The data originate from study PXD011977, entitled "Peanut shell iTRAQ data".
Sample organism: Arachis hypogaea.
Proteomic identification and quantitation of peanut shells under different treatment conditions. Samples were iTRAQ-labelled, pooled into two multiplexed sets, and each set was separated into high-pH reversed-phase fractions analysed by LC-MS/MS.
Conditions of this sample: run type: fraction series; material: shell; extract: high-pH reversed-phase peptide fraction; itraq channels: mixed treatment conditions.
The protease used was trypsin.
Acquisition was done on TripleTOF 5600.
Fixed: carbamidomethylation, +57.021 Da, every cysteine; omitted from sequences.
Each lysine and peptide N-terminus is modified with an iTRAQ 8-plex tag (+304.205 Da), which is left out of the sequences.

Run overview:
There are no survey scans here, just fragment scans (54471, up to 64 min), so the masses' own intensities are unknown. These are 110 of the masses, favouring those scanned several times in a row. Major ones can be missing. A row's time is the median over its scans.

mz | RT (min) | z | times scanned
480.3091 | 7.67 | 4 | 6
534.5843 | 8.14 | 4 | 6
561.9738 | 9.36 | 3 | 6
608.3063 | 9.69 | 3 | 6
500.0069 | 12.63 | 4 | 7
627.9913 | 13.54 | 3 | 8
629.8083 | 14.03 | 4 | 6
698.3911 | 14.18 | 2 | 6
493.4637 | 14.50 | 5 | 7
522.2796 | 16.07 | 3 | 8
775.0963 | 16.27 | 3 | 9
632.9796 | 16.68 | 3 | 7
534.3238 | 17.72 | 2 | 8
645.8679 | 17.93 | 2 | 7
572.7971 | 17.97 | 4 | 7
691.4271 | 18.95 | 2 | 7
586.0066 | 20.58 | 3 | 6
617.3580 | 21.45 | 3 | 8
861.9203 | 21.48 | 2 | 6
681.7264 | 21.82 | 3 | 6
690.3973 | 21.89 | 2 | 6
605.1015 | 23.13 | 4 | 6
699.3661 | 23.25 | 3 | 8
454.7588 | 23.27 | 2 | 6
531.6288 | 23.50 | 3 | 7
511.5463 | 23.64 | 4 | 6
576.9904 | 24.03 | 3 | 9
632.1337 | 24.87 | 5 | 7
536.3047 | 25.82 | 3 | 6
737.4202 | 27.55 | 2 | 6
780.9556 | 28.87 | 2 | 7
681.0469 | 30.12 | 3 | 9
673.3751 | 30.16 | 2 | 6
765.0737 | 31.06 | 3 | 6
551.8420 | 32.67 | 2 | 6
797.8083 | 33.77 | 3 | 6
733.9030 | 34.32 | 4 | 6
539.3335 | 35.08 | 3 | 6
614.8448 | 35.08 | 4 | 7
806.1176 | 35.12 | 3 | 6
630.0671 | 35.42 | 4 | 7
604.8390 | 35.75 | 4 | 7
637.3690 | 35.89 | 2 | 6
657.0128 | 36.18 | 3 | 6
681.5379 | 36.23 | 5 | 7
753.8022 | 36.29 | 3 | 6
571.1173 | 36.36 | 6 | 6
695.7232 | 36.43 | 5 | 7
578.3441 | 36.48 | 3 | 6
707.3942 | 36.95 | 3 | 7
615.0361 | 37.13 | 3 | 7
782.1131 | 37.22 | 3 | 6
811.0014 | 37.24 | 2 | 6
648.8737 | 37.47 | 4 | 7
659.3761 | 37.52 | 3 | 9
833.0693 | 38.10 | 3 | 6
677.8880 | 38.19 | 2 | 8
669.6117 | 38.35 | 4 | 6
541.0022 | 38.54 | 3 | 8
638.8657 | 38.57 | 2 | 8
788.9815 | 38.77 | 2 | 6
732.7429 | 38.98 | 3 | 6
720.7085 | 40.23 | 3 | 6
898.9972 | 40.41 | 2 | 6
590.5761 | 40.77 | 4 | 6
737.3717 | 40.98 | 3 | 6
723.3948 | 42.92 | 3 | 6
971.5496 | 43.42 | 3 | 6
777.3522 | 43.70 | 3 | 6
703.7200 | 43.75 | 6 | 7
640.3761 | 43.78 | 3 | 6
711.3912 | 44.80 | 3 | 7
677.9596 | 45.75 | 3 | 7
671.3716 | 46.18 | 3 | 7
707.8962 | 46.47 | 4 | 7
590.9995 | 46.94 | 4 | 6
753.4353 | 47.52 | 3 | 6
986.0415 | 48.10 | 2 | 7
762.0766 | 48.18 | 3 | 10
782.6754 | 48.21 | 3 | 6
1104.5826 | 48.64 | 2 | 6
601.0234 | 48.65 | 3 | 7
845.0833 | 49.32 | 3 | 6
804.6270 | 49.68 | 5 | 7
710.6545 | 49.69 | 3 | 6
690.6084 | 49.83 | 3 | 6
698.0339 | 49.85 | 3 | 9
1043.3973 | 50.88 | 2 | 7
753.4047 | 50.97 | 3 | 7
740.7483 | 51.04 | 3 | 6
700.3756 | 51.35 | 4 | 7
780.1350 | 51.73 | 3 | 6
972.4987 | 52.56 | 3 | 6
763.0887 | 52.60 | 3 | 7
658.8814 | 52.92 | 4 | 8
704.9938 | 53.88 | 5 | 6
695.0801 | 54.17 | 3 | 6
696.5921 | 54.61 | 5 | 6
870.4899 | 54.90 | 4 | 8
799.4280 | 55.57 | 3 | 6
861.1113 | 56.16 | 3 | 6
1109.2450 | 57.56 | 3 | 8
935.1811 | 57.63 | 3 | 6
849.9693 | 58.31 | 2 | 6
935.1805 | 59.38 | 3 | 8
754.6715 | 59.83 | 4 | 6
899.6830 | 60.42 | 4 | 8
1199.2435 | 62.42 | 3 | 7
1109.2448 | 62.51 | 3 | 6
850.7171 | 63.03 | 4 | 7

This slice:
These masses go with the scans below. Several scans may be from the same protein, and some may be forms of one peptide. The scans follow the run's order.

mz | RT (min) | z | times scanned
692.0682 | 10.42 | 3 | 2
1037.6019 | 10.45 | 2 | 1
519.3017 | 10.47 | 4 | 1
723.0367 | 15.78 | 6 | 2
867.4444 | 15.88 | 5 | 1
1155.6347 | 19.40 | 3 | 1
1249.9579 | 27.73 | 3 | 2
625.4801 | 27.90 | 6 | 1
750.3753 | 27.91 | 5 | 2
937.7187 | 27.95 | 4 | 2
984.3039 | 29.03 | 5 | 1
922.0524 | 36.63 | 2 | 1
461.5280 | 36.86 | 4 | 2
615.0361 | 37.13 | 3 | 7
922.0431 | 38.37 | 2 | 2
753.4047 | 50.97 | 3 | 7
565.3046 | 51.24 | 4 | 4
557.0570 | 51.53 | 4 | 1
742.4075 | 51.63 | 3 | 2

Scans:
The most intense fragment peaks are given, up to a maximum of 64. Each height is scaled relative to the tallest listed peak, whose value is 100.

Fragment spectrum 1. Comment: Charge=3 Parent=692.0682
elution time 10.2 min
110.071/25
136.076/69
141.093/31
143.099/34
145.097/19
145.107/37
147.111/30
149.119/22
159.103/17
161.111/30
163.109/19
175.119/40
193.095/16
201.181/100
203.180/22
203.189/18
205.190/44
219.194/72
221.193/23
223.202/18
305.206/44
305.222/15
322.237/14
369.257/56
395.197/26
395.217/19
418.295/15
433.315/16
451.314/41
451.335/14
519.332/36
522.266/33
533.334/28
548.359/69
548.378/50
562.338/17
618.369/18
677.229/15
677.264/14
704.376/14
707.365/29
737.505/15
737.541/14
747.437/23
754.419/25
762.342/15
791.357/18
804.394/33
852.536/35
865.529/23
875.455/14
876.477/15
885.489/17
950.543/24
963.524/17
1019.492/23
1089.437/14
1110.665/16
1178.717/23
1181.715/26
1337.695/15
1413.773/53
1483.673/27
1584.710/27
Fragment assignments: 136.08 is immonium Y, 369.26 is b1++, 451.31 is y1, 548.38 is y2, 707.37 is b7++, 737.51 is b1, 1337.70 is y9, 1413.77 is b7
Call: KPEGYDDIPK
Confidence: good, 90%
Source protein: Calreticulin (Ahy_A09g044816, A0A445BKU9)

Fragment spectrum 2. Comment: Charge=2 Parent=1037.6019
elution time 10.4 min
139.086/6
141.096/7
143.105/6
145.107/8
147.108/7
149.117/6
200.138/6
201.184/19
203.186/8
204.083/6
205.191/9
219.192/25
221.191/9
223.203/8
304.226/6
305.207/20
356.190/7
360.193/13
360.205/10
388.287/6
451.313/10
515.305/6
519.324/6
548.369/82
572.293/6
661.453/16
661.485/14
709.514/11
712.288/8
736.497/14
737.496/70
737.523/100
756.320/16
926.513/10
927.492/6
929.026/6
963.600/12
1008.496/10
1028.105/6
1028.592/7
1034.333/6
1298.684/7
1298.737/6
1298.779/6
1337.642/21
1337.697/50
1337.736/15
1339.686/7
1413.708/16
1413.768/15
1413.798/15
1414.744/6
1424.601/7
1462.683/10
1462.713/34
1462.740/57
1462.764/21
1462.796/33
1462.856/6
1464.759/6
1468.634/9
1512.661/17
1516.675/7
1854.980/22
The same neutral mass as scan 1, at another charge and at about the same time. Shared peaks include that scan's b7, y1, y2 and y9.
Fragment assignments: 451.31 is y1, 548.37 is y2, 661.45 is y3, 709.51 is a1, 737.52 is b1, 963.60 is b3, 1028.59 is prec-H2O++, 1298.74 is b6, 1337.70 is y9, 1413.77 is b7
Call: KPEGYDDIPK
Confidence: firm, 99%
Source protein: Calreticulin (Ahy_A09g044816, A0A445BKU9)

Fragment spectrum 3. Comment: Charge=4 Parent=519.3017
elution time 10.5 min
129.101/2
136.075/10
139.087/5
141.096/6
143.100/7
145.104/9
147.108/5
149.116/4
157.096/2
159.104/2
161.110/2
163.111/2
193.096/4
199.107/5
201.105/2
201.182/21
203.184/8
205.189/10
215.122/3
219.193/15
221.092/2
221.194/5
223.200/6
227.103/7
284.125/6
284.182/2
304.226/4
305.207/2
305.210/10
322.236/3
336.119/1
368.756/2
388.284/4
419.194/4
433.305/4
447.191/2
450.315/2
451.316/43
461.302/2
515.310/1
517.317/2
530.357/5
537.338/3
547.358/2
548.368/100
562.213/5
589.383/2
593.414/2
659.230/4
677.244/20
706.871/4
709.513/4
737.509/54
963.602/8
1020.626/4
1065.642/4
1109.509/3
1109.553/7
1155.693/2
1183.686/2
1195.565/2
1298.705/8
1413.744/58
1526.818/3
Same neutral mass as scan 1, in a different charge state and at about the same time. Recurring here: that scan's b1, b7, y1 and y2.
Fragment assignments: 136.08 is immonium Y, 193.10 is internal GY-CO, 199.11 is internal PE-CO, 221.09 is internal GY, 227.10 is internal PE, 305.21 is tag ion, 336.12 is internal GYD, 433.31 is y1-H2O, 451.32 is y1, 530.36 is y2-H2O, 548.37 is y2, 562.21 is internal PEGYD, 709.51 is a1, 737.51 is b1, 963.60 is b3, 1020.63 is b4, 1155.69 is a5, 1183.69 is b5, 1298.71 is b6, 1413.74 is b7, 1526.82 is b8
Call: KPEGYDDIPK
Confidence: firm, 99%
Source protein: Calreticulin (Ahy_A09g044816, A0A445BKU9)

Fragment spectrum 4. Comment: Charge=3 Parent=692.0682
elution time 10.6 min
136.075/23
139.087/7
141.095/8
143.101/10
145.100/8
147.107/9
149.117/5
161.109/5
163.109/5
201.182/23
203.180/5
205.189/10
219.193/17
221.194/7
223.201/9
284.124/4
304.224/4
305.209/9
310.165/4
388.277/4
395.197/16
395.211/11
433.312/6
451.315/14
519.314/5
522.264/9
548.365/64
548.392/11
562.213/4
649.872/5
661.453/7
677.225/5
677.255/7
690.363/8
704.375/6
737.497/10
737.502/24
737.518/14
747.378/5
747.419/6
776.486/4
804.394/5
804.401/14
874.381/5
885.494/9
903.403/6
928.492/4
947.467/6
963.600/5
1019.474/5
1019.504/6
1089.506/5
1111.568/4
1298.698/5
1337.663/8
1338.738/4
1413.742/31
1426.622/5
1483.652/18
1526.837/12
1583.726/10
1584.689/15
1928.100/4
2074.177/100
Same precursor as scan 1 and at about the same time. Shared peaks include that scan's b1, b7, y1 and y2.
Fragment assignments: 136.08 is immonium Y, 284.12 is internal PEG, 305.21 is tag ion, 451.32 is y1, 548.37 is y2, 562.21 is internal PEGYD, 649.87 is b6++, 661.45 is y3, 737.52 is b1, 776.49 is y4, 963.60 is b3, 1298.70 is b6, 1337.66 is y9, 1413.74 is b7, 1526.84 is b8, 2074.18 is prec
Call: KPEGYDDIPK
Confidence: firm, 99%
Source protein: Calreticulin (Ahy_A09g044816, A0A445BKU9)

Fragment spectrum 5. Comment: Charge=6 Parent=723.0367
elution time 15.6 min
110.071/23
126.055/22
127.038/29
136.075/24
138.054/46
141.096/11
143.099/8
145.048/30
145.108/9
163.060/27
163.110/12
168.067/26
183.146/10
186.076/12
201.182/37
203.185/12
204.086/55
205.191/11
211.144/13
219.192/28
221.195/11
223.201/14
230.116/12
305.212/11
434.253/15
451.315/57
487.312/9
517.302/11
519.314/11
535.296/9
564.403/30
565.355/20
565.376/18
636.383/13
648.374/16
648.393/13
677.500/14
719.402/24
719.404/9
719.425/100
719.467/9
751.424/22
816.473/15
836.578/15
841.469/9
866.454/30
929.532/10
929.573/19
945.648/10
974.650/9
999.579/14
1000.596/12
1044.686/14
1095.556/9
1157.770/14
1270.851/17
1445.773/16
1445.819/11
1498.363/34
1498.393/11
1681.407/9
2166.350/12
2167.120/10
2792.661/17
Fragment assignments: 110.07 is immonium H, 136.08 is immonium Y, 138.05 is oxonium HexNAc fragment, 168.07 is oxonium HexNAc-2H2O, 186.08 is oxonium HexNAc-H2O, 204.09 is oxonium HexNAc, 305.21 is tag ion, 451.32 is y1, 564.40 is y2, 836.58 is b2, 945.65 is a3, 1044.69 is b4, 1157.77 is b5, 1270.85 is b6, 1498.36 is Y1++, 2792.66 is Y0
Call: KVHAILTYN[+1540.5285]DTNHLIK
Confidence: good, 90%
Source protein: Calreticulin (Ahy_A09g044816, A0A445BKU9)

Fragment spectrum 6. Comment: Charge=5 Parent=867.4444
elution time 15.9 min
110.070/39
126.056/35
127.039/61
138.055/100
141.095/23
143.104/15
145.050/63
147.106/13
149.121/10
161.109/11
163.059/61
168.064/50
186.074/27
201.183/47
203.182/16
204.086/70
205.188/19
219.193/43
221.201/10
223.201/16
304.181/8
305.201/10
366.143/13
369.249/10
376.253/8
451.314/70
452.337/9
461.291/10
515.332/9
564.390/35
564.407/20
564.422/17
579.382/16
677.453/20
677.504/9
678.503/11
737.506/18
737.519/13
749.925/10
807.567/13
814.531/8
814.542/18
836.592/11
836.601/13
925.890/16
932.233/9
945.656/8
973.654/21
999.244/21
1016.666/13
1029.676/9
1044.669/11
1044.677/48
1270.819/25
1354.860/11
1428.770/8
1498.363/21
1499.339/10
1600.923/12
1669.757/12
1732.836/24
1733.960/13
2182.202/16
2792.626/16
Fragment assignments: 110.07 is immonium H, 138.06 is oxonium HexNAc fragment, 168.06 is oxonium HexNAc-2H2O, 186.07 is oxonium HexNAc-H2O, 204.09 is oxonium HexNAc, 366.14 is oxonium HexHexNAc, 451.31 is y1, 564.41 is y2, 579.38 is b5++, 677.45 is b7-H2O++, 737.52 is b1, 814.54 is y4, 836.59 is b2, 945.66 is a3, 973.65 is b3, 999.24 is Y1+++, 1044.68 is b4, 1354.86 is b7-NH3, 1498.36 is Y1++, 2792.63 is Y0
Call: KVHAILTYN[+1540.5285]DTNHLIK
Confidence: good, 90%
Source protein: Calreticulin (Ahy_A09g044816, A0A445BKU9)

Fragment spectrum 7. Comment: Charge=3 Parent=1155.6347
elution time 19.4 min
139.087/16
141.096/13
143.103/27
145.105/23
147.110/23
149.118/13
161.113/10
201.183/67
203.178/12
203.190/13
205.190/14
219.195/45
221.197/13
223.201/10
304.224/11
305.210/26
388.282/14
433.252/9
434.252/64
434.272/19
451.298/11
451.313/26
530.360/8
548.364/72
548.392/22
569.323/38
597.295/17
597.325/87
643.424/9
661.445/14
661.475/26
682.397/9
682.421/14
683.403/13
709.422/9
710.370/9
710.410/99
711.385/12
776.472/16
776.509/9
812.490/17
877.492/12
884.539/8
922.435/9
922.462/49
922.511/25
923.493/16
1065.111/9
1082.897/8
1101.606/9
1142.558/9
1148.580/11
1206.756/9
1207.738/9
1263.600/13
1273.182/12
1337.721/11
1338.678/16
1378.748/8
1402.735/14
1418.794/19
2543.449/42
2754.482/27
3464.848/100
Compared with scan 2, the neutral mass is about 1390.69 Da heavier. Recurring here: that scan's y1, y2 and y3.
Fragment assignments: 305.21 is tag ion, 434.25 is b1, 451.31 is y1, 530.36 is y2-H2O, 548.36 is y2, 569.32 is a2, 597.33 is b2, 661.45 is y3, 682.40 is a3, 710.41 is b3, 776.47 is y4, 1148.58 is b7, 1263.60 is b8, 1402.74 is b16++, 2543.45 is y14
Call: EYIPDPEDKKPEGYDDIPK
Confidence: firm, 99%
Source protein: Calreticulin (Ahy_A09g044816, A0A445BKU9)

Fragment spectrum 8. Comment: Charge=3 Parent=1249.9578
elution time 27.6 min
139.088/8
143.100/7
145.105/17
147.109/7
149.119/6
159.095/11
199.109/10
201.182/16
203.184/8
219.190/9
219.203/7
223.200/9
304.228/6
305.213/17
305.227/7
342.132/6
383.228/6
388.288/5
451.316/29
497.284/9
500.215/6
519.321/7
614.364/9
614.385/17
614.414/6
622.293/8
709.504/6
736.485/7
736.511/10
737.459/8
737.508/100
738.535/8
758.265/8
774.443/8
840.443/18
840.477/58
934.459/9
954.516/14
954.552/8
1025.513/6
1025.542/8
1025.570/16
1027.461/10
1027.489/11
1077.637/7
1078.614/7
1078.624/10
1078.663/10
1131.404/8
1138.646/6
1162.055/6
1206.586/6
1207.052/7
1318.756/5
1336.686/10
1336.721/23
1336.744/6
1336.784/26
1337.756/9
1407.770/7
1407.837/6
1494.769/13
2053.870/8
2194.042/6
Fragment assignments: 159.10 is immonium W, 199.11 is internal PT, 305.21 is tag ion, 342.13 is internal PED, 383.23 is internal APTI, 451.32 is y1, 614.39 is y2, 709.50 is a1, 737.51 is b1, 758.27 is internal PEDWDD, 840.48 is y4, 934.46 is b10++, 954.52 is y5, 1025.57 is y6, 1027.49 is b12++, 1078.62 is b4, 1138.65 is y7, 1162.06 is b14-H2O++, 1318.76 is y9-H2O, 1336.74 is y9, 1337.76 is y9 13C, 1407.77 is y10, 1494.77 is b7
Call: KPEDWDDEEDGEWTAPTIANPEYK
Confidence: firm, 99%
Source protein: Calreticulin (Ahy_A09g044816, A0A445BKU9)

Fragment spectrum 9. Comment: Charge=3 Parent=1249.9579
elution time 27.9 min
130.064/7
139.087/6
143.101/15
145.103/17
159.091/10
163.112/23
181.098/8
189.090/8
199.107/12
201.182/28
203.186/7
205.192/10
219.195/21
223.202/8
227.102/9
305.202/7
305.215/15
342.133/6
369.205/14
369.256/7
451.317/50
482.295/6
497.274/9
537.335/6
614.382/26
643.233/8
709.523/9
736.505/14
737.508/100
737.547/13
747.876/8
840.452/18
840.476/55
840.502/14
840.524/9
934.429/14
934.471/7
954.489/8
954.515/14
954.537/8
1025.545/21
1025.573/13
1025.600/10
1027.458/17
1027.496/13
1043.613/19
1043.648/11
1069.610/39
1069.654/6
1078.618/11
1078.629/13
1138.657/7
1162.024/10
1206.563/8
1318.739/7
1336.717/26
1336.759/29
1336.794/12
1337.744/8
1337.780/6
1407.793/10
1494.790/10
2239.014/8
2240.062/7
The same precursor as scan 8 and at about the same time. Shared peaks include that scan's b7, y1, y2, y4, y5, y7, y9 and y10.
Fragment assignments: 159.09 is immonium W, 181.10 is internal PT-H2O, 199.11 is internal PT, 227.10 is internal PE, 369.26 is b1++, 451.32 is y1, 497.27 is internal PTIAN, 614.38 is y2, 643.23 is internal PEDWD, 709.52 is a1, 737.51 is b1, 747.88 is b7++, 840.48 is y4, 934.43 is b10++, 954.52 is y5, 1025.55 is y6, 1027.46 is b12++, 1078.63 is b4, 1138.66 is y7, 1162.02 is b14-H2O++, 1206.56 is b15++, 1318.74 is y9-H2O, 1336.76 is y9, 1407.79 is y10, 1494.79 is b7, 2240.06 is b13
Call: KPEDWDDEEDGEWTAPTIANPEYK
Confidence: firm, 99%
Source protein: Calreticulin (Ahy_A09g044816, A0A445BKU9)

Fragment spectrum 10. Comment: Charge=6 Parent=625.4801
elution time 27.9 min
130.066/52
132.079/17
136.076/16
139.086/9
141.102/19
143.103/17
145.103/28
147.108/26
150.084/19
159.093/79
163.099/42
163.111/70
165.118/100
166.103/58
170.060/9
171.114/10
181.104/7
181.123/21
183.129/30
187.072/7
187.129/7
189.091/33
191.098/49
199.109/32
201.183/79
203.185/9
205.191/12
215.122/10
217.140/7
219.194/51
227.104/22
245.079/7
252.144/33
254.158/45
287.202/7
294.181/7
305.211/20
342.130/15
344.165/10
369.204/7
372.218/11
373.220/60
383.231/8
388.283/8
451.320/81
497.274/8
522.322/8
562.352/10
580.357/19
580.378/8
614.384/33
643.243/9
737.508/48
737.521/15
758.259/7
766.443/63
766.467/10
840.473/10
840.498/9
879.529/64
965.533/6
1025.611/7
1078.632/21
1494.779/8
Same neutral mass as scan 8, at another charge and at about the same time. Shared peaks include scan 8's b1, b4, b7, y1, y2 and y4.
Fragment assignments: 136.08 is immonium Y, 159.09 is immonium W, 305.21 is tag ion, 372.22 is y3++, 451.32 is y1, 614.38 is y2, 737.51 is b1, 840.47 is y4, 1078.63 is b4, 1494.78 is b7
Call: KPEDWDDEEDGEWTAPTIANPEYK
Confidence: good, 90%
Source protein: Calreticulin (Ahy_A09g044816, A0A445BKU9)

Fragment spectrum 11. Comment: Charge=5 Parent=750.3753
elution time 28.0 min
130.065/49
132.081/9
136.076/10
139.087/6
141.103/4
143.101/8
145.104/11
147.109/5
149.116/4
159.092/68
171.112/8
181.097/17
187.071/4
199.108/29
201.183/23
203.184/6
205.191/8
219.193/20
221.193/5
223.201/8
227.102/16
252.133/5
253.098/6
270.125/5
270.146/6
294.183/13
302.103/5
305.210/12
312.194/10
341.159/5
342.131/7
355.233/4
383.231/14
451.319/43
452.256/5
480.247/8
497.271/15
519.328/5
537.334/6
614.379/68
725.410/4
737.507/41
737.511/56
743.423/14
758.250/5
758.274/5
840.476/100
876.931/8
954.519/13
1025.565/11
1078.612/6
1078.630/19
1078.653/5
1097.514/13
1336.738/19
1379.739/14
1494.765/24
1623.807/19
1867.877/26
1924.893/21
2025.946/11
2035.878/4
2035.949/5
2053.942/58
Same neutral mass as scan 10, at another charge and at about the same time. The peaks in common include that scan's b1, b4, b7, y1, y2 and y4.
Fragment assignments: 136.08 is immonium Y, 159.09 is immonium W, 171.11 is internal PT-CO, 181.10 is internal PT-H2O, 187.07 is internal GE, 199.11 is internal PT, 227.10 is internal PE, 252.13 is internal TAP-H2O, 270.15 is internal TAP, 305.21 is tag ion, 342.13 is internal PED, 383.23 is internal APTI, 451.32 is y1, 497.27 is internal PTIAN, 614.38 is y2, 725.41 is y3-H2O, 737.51 is b1, 743.42 is y3, 840.48 is y4, 876.93 is b9++, 954.52 is y5, 1025.57 is y6, 1078.63 is b4, 1336.74 is y9, 1379.74 is b6, 1494.77 is b7, 1623.81 is b8, 1867.88 is b10, 1924.89 is b11, 2025.95 is a12, 2053.94 is b12
Call: KPEDWDDEEDGEWTAPTIANPEYK
Confidence: firm, 99%
Source protein: Calreticulin (Ahy_A09g044816, A0A445BKU9)

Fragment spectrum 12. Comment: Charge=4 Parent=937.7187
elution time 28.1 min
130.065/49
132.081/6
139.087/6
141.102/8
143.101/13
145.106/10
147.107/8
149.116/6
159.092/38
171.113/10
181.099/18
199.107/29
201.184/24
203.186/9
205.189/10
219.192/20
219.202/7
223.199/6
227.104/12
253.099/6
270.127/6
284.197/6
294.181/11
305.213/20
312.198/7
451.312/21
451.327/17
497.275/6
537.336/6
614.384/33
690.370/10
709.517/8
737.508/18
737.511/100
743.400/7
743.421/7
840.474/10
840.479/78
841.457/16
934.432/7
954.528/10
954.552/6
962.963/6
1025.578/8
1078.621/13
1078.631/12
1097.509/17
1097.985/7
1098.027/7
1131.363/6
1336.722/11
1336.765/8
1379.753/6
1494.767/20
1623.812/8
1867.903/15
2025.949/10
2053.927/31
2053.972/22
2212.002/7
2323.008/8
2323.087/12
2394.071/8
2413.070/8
The same neutral mass as scan 11, at another charge and at about the same time. The peaks in common include that scan's b10, b12, y1, y2, y3, y4, y5 and y9.
Fragment assignments: 159.09 is immonium W, 171.11 is internal PT-CO, 181.10 is internal PT-H2O, 199.11 is internal PT, 227.10 is internal PE, 305.21 is tag ion, 451.31 is y1, 614.38 is y2, 690.37 is b6++, 709.52 is a1, 737.51 is b1, 743.42 is y3, 840.48 is y4, 934.43 is b10++, 954.53 is y5, 962.96 is b11++, 1078.63 is b4, 1336.72 is y9, 1379.75 is b6, 1494.77 is b7, 1623.81 is b8, 1867.90 is b10, 2025.95 is a12, 2053.93 is b12, 2323.09 is b14-H2O, 2394.07 is b15-H2O
Call: KPEDWDDEEDGEWTAPTIANPEYK
Confidence: firm, 99%
Source protein: Calreticulin (Ahy_A09g044816, A0A445BKU9)

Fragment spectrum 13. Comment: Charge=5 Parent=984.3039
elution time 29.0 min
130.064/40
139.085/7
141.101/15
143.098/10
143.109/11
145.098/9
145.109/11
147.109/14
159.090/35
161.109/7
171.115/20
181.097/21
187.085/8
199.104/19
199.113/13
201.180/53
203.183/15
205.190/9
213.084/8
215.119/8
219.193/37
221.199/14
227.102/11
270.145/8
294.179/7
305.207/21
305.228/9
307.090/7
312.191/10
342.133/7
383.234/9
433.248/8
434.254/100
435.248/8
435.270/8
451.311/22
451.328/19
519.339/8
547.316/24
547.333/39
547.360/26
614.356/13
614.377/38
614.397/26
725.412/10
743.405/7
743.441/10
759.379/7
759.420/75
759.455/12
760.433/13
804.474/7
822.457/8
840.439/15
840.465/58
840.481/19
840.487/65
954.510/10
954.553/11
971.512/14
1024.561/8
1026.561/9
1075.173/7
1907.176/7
Relative to scan 9, this peptide measures about 1169.63 Da heavier. Shared peaks include that scan's y1, y2, y4 and y5.
Fragment assignments: 159.09 is immonium W, 270.15 is internal TAP, 294.18 is internal PTI-H2O, 312.19 is internal PTI, 434.25 is b1, 451.31 is y1, 519.34 is a2, 547.33 is b2, 614.38 is y2, 725.41 is y3-H2O, 759.42 is b4, 822.46 is y4-H2O, 840.48 is y4, 954.51 is y5, 971.51 is b6, 1075.17 is b20+++
Call: EIPDPDAKKPEDWDDEEDGEWTAPTIANPEYK
Confidence: good, 90%
Source protein: Calreticulin (Ahy_A09g044816, A0A445BKU9)

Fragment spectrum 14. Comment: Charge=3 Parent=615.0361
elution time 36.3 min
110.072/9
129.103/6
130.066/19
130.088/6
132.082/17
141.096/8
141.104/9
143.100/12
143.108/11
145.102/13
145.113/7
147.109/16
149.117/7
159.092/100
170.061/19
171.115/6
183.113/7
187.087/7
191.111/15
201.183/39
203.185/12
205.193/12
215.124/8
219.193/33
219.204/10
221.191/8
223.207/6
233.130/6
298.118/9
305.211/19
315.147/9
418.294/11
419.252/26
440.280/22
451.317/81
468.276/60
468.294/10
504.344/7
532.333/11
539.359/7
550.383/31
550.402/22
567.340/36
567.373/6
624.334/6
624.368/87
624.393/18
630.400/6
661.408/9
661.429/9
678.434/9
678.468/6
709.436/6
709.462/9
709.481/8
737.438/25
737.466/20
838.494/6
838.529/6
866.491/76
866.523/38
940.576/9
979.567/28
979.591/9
Fragment assignments: 159.09 is immonium W, 305.21 is tag ion, 440.28 is a1, 451.32 is y1, 468.28 is b1, 539.36 is a2, 550.38 is y2, 567.34 is b2, 624.37 is b3, 661.41 is y3-NH3, 678.43 is y3, 737.44 is b4, 838.49 is a5, 866.49 is b5, 979.57 is b6
Call: YVGIELWQVK
Confidence: firm, 99%
Source protein: Calreticulin (Ahy_A09g044816, A0A445BKU9)

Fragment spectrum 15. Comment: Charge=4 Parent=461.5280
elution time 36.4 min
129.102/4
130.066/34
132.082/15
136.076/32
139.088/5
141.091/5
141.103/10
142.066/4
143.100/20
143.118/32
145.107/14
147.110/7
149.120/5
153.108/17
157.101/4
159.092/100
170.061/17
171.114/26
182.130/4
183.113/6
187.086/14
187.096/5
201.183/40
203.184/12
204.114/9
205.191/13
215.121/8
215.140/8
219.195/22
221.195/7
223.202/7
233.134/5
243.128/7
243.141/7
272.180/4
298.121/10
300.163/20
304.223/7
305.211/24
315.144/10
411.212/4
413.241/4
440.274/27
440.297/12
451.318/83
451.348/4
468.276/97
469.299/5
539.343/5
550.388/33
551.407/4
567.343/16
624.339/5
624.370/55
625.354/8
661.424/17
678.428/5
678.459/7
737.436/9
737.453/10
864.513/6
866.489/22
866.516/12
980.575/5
The same neutral mass as scan 14, at another charge and at about the same time. The peaks in common include scan 14's b1, b2, b3, b4, b5, y1 and y2.
Fragment assignments: 136.08 is immonium Y, 143.12 is internal GI-CO, 159.09 is immonium W, 171.11 is internal GI, 305.21 is tag ion, 315.14 is internal WQ, 413.24 is internal GIEL, 440.27 is a1, 451.32 is y1, 468.28 is b1, 539.34 is a2, 550.39 is y2, 567.34 is b2, 624.37 is b3, 661.42 is y3-NH3, 737.45 is b4, 864.51 is y4, 866.49 is b5
Call: YVGIELWQVK
Confidence: firm, 99%
Source protein: Calreticulin (Ahy_A09g044816, A0A445BKU9)

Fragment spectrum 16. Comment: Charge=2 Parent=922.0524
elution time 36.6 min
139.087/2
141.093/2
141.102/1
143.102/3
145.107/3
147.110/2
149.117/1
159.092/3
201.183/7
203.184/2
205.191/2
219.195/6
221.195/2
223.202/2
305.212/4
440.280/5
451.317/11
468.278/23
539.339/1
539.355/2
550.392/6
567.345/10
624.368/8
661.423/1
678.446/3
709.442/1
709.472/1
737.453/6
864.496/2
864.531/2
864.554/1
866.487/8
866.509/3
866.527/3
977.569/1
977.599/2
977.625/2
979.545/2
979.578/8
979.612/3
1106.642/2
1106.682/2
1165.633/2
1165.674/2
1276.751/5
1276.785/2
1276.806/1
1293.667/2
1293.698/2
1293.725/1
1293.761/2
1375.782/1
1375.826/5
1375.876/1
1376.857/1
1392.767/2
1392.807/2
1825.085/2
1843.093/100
Same neutral mass as scan 14, in a different charge state and at about the same time. The peaks in common include that scan's b2, b3, b4, b5, b6, y1, y2 and y3.
Fragment assignments: 159.09 is immonium W, 305.21 is tag ion, 440.28 is a1, 451.32 is y1, 468.28 is b1, 539.36 is a2, 550.39 is y2, 567.35 is b2, 624.37 is b3, 661.42 is y3-NH3, 678.45 is y3, 737.45 is b4, 864.53 is y4, 866.49 is b5, 977.60 is y5, 979.58 is b6, 1106.64 is y6, 1165.67 is b7, 1276.75 is y8, 1293.73 is b8, 1375.78 is b9-NH3, 1375.83 is y9, 1392.77 is b9, 1843.09 is prec
Call: YVGIELWQVK
Confidence: firm, 99%
Source protein: Calreticulin (Ahy_A09g044816, A0A445BKU9)

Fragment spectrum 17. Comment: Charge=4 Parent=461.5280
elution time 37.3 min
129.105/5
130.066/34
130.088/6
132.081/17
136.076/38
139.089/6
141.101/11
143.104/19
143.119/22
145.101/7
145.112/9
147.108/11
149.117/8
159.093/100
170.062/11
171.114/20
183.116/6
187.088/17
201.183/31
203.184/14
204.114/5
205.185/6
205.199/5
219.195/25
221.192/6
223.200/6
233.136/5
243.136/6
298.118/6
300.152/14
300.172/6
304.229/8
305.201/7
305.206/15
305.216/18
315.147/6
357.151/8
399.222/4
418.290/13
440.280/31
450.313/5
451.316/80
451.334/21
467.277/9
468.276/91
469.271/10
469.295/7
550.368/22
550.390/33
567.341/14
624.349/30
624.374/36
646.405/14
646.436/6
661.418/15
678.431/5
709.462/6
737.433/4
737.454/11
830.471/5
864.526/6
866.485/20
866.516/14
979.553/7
Same precursor as scan 15. Recurring here: that scan's b1, b2, b3, b4, b5, y1, y2 and y4.
Fragment assignments: 136.08 is immonium Y, 143.12 is internal GI-CO, 159.09 is immonium W, 171.11 is internal GI, 243.14 is internal IE, 300.17 is internal LW, 315.15 is internal WQ, 399.22 is internal VGIE, 440.28 is a1, 451.32 is y1, 468.28 is b1, 550.39 is y2, 567.34 is b2, 624.37 is b3, 661.42 is y3-NH3, 737.45 is b4, 864.53 is y4, 866.49 is b5
Call: YVGIELWQVK
Confidence: firm, 99%
Source protein: Calreticulin (Ahy_A09g044816, A0A445BKU9)

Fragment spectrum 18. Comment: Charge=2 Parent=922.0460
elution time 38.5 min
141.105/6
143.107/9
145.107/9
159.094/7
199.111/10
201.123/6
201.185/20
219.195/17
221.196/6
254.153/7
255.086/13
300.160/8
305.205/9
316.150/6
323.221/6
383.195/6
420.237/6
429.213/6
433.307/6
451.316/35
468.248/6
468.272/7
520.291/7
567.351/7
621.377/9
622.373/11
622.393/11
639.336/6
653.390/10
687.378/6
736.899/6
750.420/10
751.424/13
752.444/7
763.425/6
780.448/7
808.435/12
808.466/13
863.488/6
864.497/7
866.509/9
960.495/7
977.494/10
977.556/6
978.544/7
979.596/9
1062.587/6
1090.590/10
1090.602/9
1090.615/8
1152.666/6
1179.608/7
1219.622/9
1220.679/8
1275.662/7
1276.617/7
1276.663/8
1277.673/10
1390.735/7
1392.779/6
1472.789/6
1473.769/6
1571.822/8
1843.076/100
Same neutral mass as scan 15, in a different charge state, but 2 min later. Recurring here: scan 15's b1, b2, b5 and y1.
Fragment assignments: 159.09 is immonium W, 433.31 is y1-H2O, 451.32 is y1, 468.27 is b1, 567.35 is b2, 866.51 is b5, 1276.66 is b8-NH3, 1277.67 is b8-NH3 13C, 1392.78 is b9
Call: YVGIELWQVK
Confidence: tentative, 60%
Source protein: Calreticulin (Ahy_A09g044816, A0A445BKU9), if the peptide is right

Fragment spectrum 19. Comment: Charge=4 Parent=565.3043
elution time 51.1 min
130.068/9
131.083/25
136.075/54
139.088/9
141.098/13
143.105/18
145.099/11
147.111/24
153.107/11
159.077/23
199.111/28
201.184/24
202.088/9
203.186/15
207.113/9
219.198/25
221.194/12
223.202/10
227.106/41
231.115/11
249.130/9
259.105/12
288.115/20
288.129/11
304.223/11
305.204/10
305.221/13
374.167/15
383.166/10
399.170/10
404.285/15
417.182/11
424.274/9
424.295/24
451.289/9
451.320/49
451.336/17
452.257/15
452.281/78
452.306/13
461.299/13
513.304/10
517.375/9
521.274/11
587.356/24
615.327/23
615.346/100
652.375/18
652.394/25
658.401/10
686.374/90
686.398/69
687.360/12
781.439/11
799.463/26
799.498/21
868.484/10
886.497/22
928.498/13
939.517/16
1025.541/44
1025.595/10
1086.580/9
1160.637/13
Fragment assignments: 131.08 is internal SA-CO, 136.08 is immonium Y, 159.08 is internal SA, 451.32 is y1, 452.28 is b1, 587.36 is a2, 615.35 is b2, 652.39 is y3, 686.37 is b3, 781.44 is y4-H2O, 799.46 is b4, 868.48 is b5-H2O, 886.50 is b5, 928.50 is y5, 939.52 is b6-H2O, 1025.54 is y6, 1086.58 is b7
Call: FYAISAEFPEFSNK
Confidence: firm, 99%
Source protein: Calreticulin (Ahy_A09g044816, A0A445BKU9)

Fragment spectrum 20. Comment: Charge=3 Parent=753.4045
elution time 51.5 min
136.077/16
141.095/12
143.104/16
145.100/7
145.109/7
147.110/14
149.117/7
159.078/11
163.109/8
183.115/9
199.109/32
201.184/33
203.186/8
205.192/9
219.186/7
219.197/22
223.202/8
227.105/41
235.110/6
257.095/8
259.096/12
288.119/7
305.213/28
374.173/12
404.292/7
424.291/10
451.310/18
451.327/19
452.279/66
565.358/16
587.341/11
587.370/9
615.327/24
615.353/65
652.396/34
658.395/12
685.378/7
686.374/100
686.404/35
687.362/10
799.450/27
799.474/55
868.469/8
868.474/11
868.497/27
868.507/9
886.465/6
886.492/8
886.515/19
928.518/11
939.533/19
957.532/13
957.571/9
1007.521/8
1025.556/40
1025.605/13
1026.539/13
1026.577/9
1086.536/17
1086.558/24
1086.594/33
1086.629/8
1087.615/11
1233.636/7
Same neutral mass as scan 19, at another charge and at about the same time. The peaks in common include that scan's b3, b4, b5, b7, y1, y3, y5 and y6.
Fragment assignments: 136.08 is immonium Y, 288.12 is internal SAE, 305.21 is tag ion, 424.29 is a1, 451.31 is y1, 452.28 is b1, 565.36 is y2, 587.34 is a2, 615.35 is b2, 652.40 is y3, 658.40 is a3, 686.37 is b3, 799.45 is y4, 799.47 is b4, 868.50 is b5-H2O, 886.49 is b5, 928.52 is y5, 939.53 is b6-H2O, 957.53 is b6, 1025.56 is y6, 1086.59 is b7, 1233.64 is b8
Call: FYAISAEFPEFSNK
Confidence: firm, 99%
Source protein: Calreticulin (Ahy_A09g044816, A0A445BKU9)

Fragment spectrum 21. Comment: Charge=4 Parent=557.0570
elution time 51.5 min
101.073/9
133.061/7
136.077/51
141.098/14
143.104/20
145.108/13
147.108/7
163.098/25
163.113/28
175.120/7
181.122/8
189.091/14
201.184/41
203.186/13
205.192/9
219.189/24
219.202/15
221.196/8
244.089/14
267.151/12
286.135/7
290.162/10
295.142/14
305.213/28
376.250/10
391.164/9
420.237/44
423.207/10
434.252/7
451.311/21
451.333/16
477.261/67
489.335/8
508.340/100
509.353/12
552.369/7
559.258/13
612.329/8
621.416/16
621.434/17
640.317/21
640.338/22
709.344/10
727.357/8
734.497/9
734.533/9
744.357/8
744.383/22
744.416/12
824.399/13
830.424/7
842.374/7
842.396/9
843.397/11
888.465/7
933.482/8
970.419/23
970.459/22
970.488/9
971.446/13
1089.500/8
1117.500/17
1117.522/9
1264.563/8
Fragment assignments: 136.08 is immonium Y, 420.24 is b1, 451.31 is y1, 477.26 is b2, 508.34 is y2, 612.33 is a3, 621.42 is y3, 640.32 is b3, 709.34 is b4-H2O, 727.36 is b4, 734.50 is y4, 842.37 is b5, 970.42 is b6, 1089.50 is a7, 1117.50 is b7, 1264.56 is b8
Call: N[+0.9840]GYSDQFFVQLLGK
Confidence: firm, 99%
Source protein: Basic secretory protease (Ahy_B09g099976, A0A444XWF7)

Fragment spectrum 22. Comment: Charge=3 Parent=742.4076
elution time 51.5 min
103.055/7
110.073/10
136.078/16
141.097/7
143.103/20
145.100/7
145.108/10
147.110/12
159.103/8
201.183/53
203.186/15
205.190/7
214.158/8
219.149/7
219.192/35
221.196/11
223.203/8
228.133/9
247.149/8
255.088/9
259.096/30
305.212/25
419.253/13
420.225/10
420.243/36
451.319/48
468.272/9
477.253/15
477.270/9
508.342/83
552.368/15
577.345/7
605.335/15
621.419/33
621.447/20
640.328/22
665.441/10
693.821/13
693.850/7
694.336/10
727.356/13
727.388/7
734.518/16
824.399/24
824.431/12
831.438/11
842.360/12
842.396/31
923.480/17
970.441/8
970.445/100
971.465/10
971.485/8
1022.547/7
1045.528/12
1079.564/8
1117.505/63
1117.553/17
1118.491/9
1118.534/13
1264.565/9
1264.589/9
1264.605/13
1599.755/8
Same neutral mass as scan 21, in a different charge state and at about the same time. The peaks in common include scan 21's b2, b3, b4, b7, b8, y1, y2 and y3.
Fragment assignments: 136.08 is immonium Y, 305.21 is tag ion, 420.24 is b1, 451.32 is y1, 477.25 is b2, 508.34 is y2, 621.42 is y3, 640.33 is b3, 727.36 is b4, 734.52 is y4, 842.40 is b5, 970.44 is b6, 1117.51 is b7, 1264.59 is b8
Call: N[+0.9840]GYSDQFFVQLLGK
Confidence: firm, 98%
Source protein: Basic secretory protease (Ahy_B09g099976, A0A444XWF7)

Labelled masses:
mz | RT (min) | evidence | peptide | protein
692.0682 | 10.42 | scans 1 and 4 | KPEGYDDIPK | Calreticulin (A0A445BKU9)
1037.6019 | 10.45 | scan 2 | KPEGYDDIPK | Calreticulin (A0A445BKU9)
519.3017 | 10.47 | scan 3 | KPEGYDDIPK | Calreticulin (A0A445BKU9)
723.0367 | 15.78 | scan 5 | KVHAILTYN[+1540.5285]DTNHLIK | Calreticulin (A0A445BKU9)
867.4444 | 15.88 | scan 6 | KVHAILTYN[+1540.5285]DTNHLIK | Calreticulin (A0A445BKU9)
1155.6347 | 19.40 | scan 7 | EYIPDPEDKKPEGYDDIPK | Calreticulin (A0A445BKU9)
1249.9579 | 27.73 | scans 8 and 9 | KPEDWDDEEDGEWTAPTIANPEYK | Calreticulin (A0A445BKU9)
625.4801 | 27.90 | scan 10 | KPEDWDDEEDGEWTAPTIANPEYK | Calreticulin (A0A445BKU9)
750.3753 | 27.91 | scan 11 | KPEDWDDEEDGEWTAPTIANPEYK | Calreticulin (A0A445BKU9)
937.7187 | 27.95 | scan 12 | KPEDWDDEEDGEWTAPTIANPEYK | Calreticulin (A0A445BKU9)
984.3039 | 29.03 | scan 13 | EIPDPDAKKPEDWDDEEDGEWTAPTIANPEYK | Calreticulin (A0A445BKU9)
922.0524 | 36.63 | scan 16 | YVGIELWQVK | Calreticulin (A0A445BKU9)
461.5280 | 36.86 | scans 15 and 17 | YVGIELWQVK | Calreticulin (A0A445BKU9)
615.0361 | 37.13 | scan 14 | YVGIELWQVK | Calreticulin (A0A445BKU9)
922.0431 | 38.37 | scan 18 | YVGIELWQVK (uncertain) | Calreticulin (A0A445BKU9), if the peptide is right
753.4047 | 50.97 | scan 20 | FYAISAEFPEFSNK | Calreticulin (A0A445BKU9)
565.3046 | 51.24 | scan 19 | FYAISAEFPEFSNK | Calreticulin (A0A445BKU9)
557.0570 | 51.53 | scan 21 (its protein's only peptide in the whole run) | N[+0.9840]GYSDQFFVQLLGK | Basic secretory protease (A0A444XWF7) (rests on one peptide)
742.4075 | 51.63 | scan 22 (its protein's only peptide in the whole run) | N[+0.9840]GYSDQFFVQLLGK | Basic secretory protease (A0A444XWF7) (rests on one peptide)

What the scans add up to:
- Scans 1, 2, 3, 4, 5, 6, 7, 8, 9, 10, 11, 12, 13, 14, 15, 16, 17, 19 and 20: 7 peptides of Calreticulin (Ahy_A09g044816, A0A445BKU9). These scans cover residues 79-92, 148-163, 228-278 and 319-328 of its 417 residues. Scan 18 may belong here too.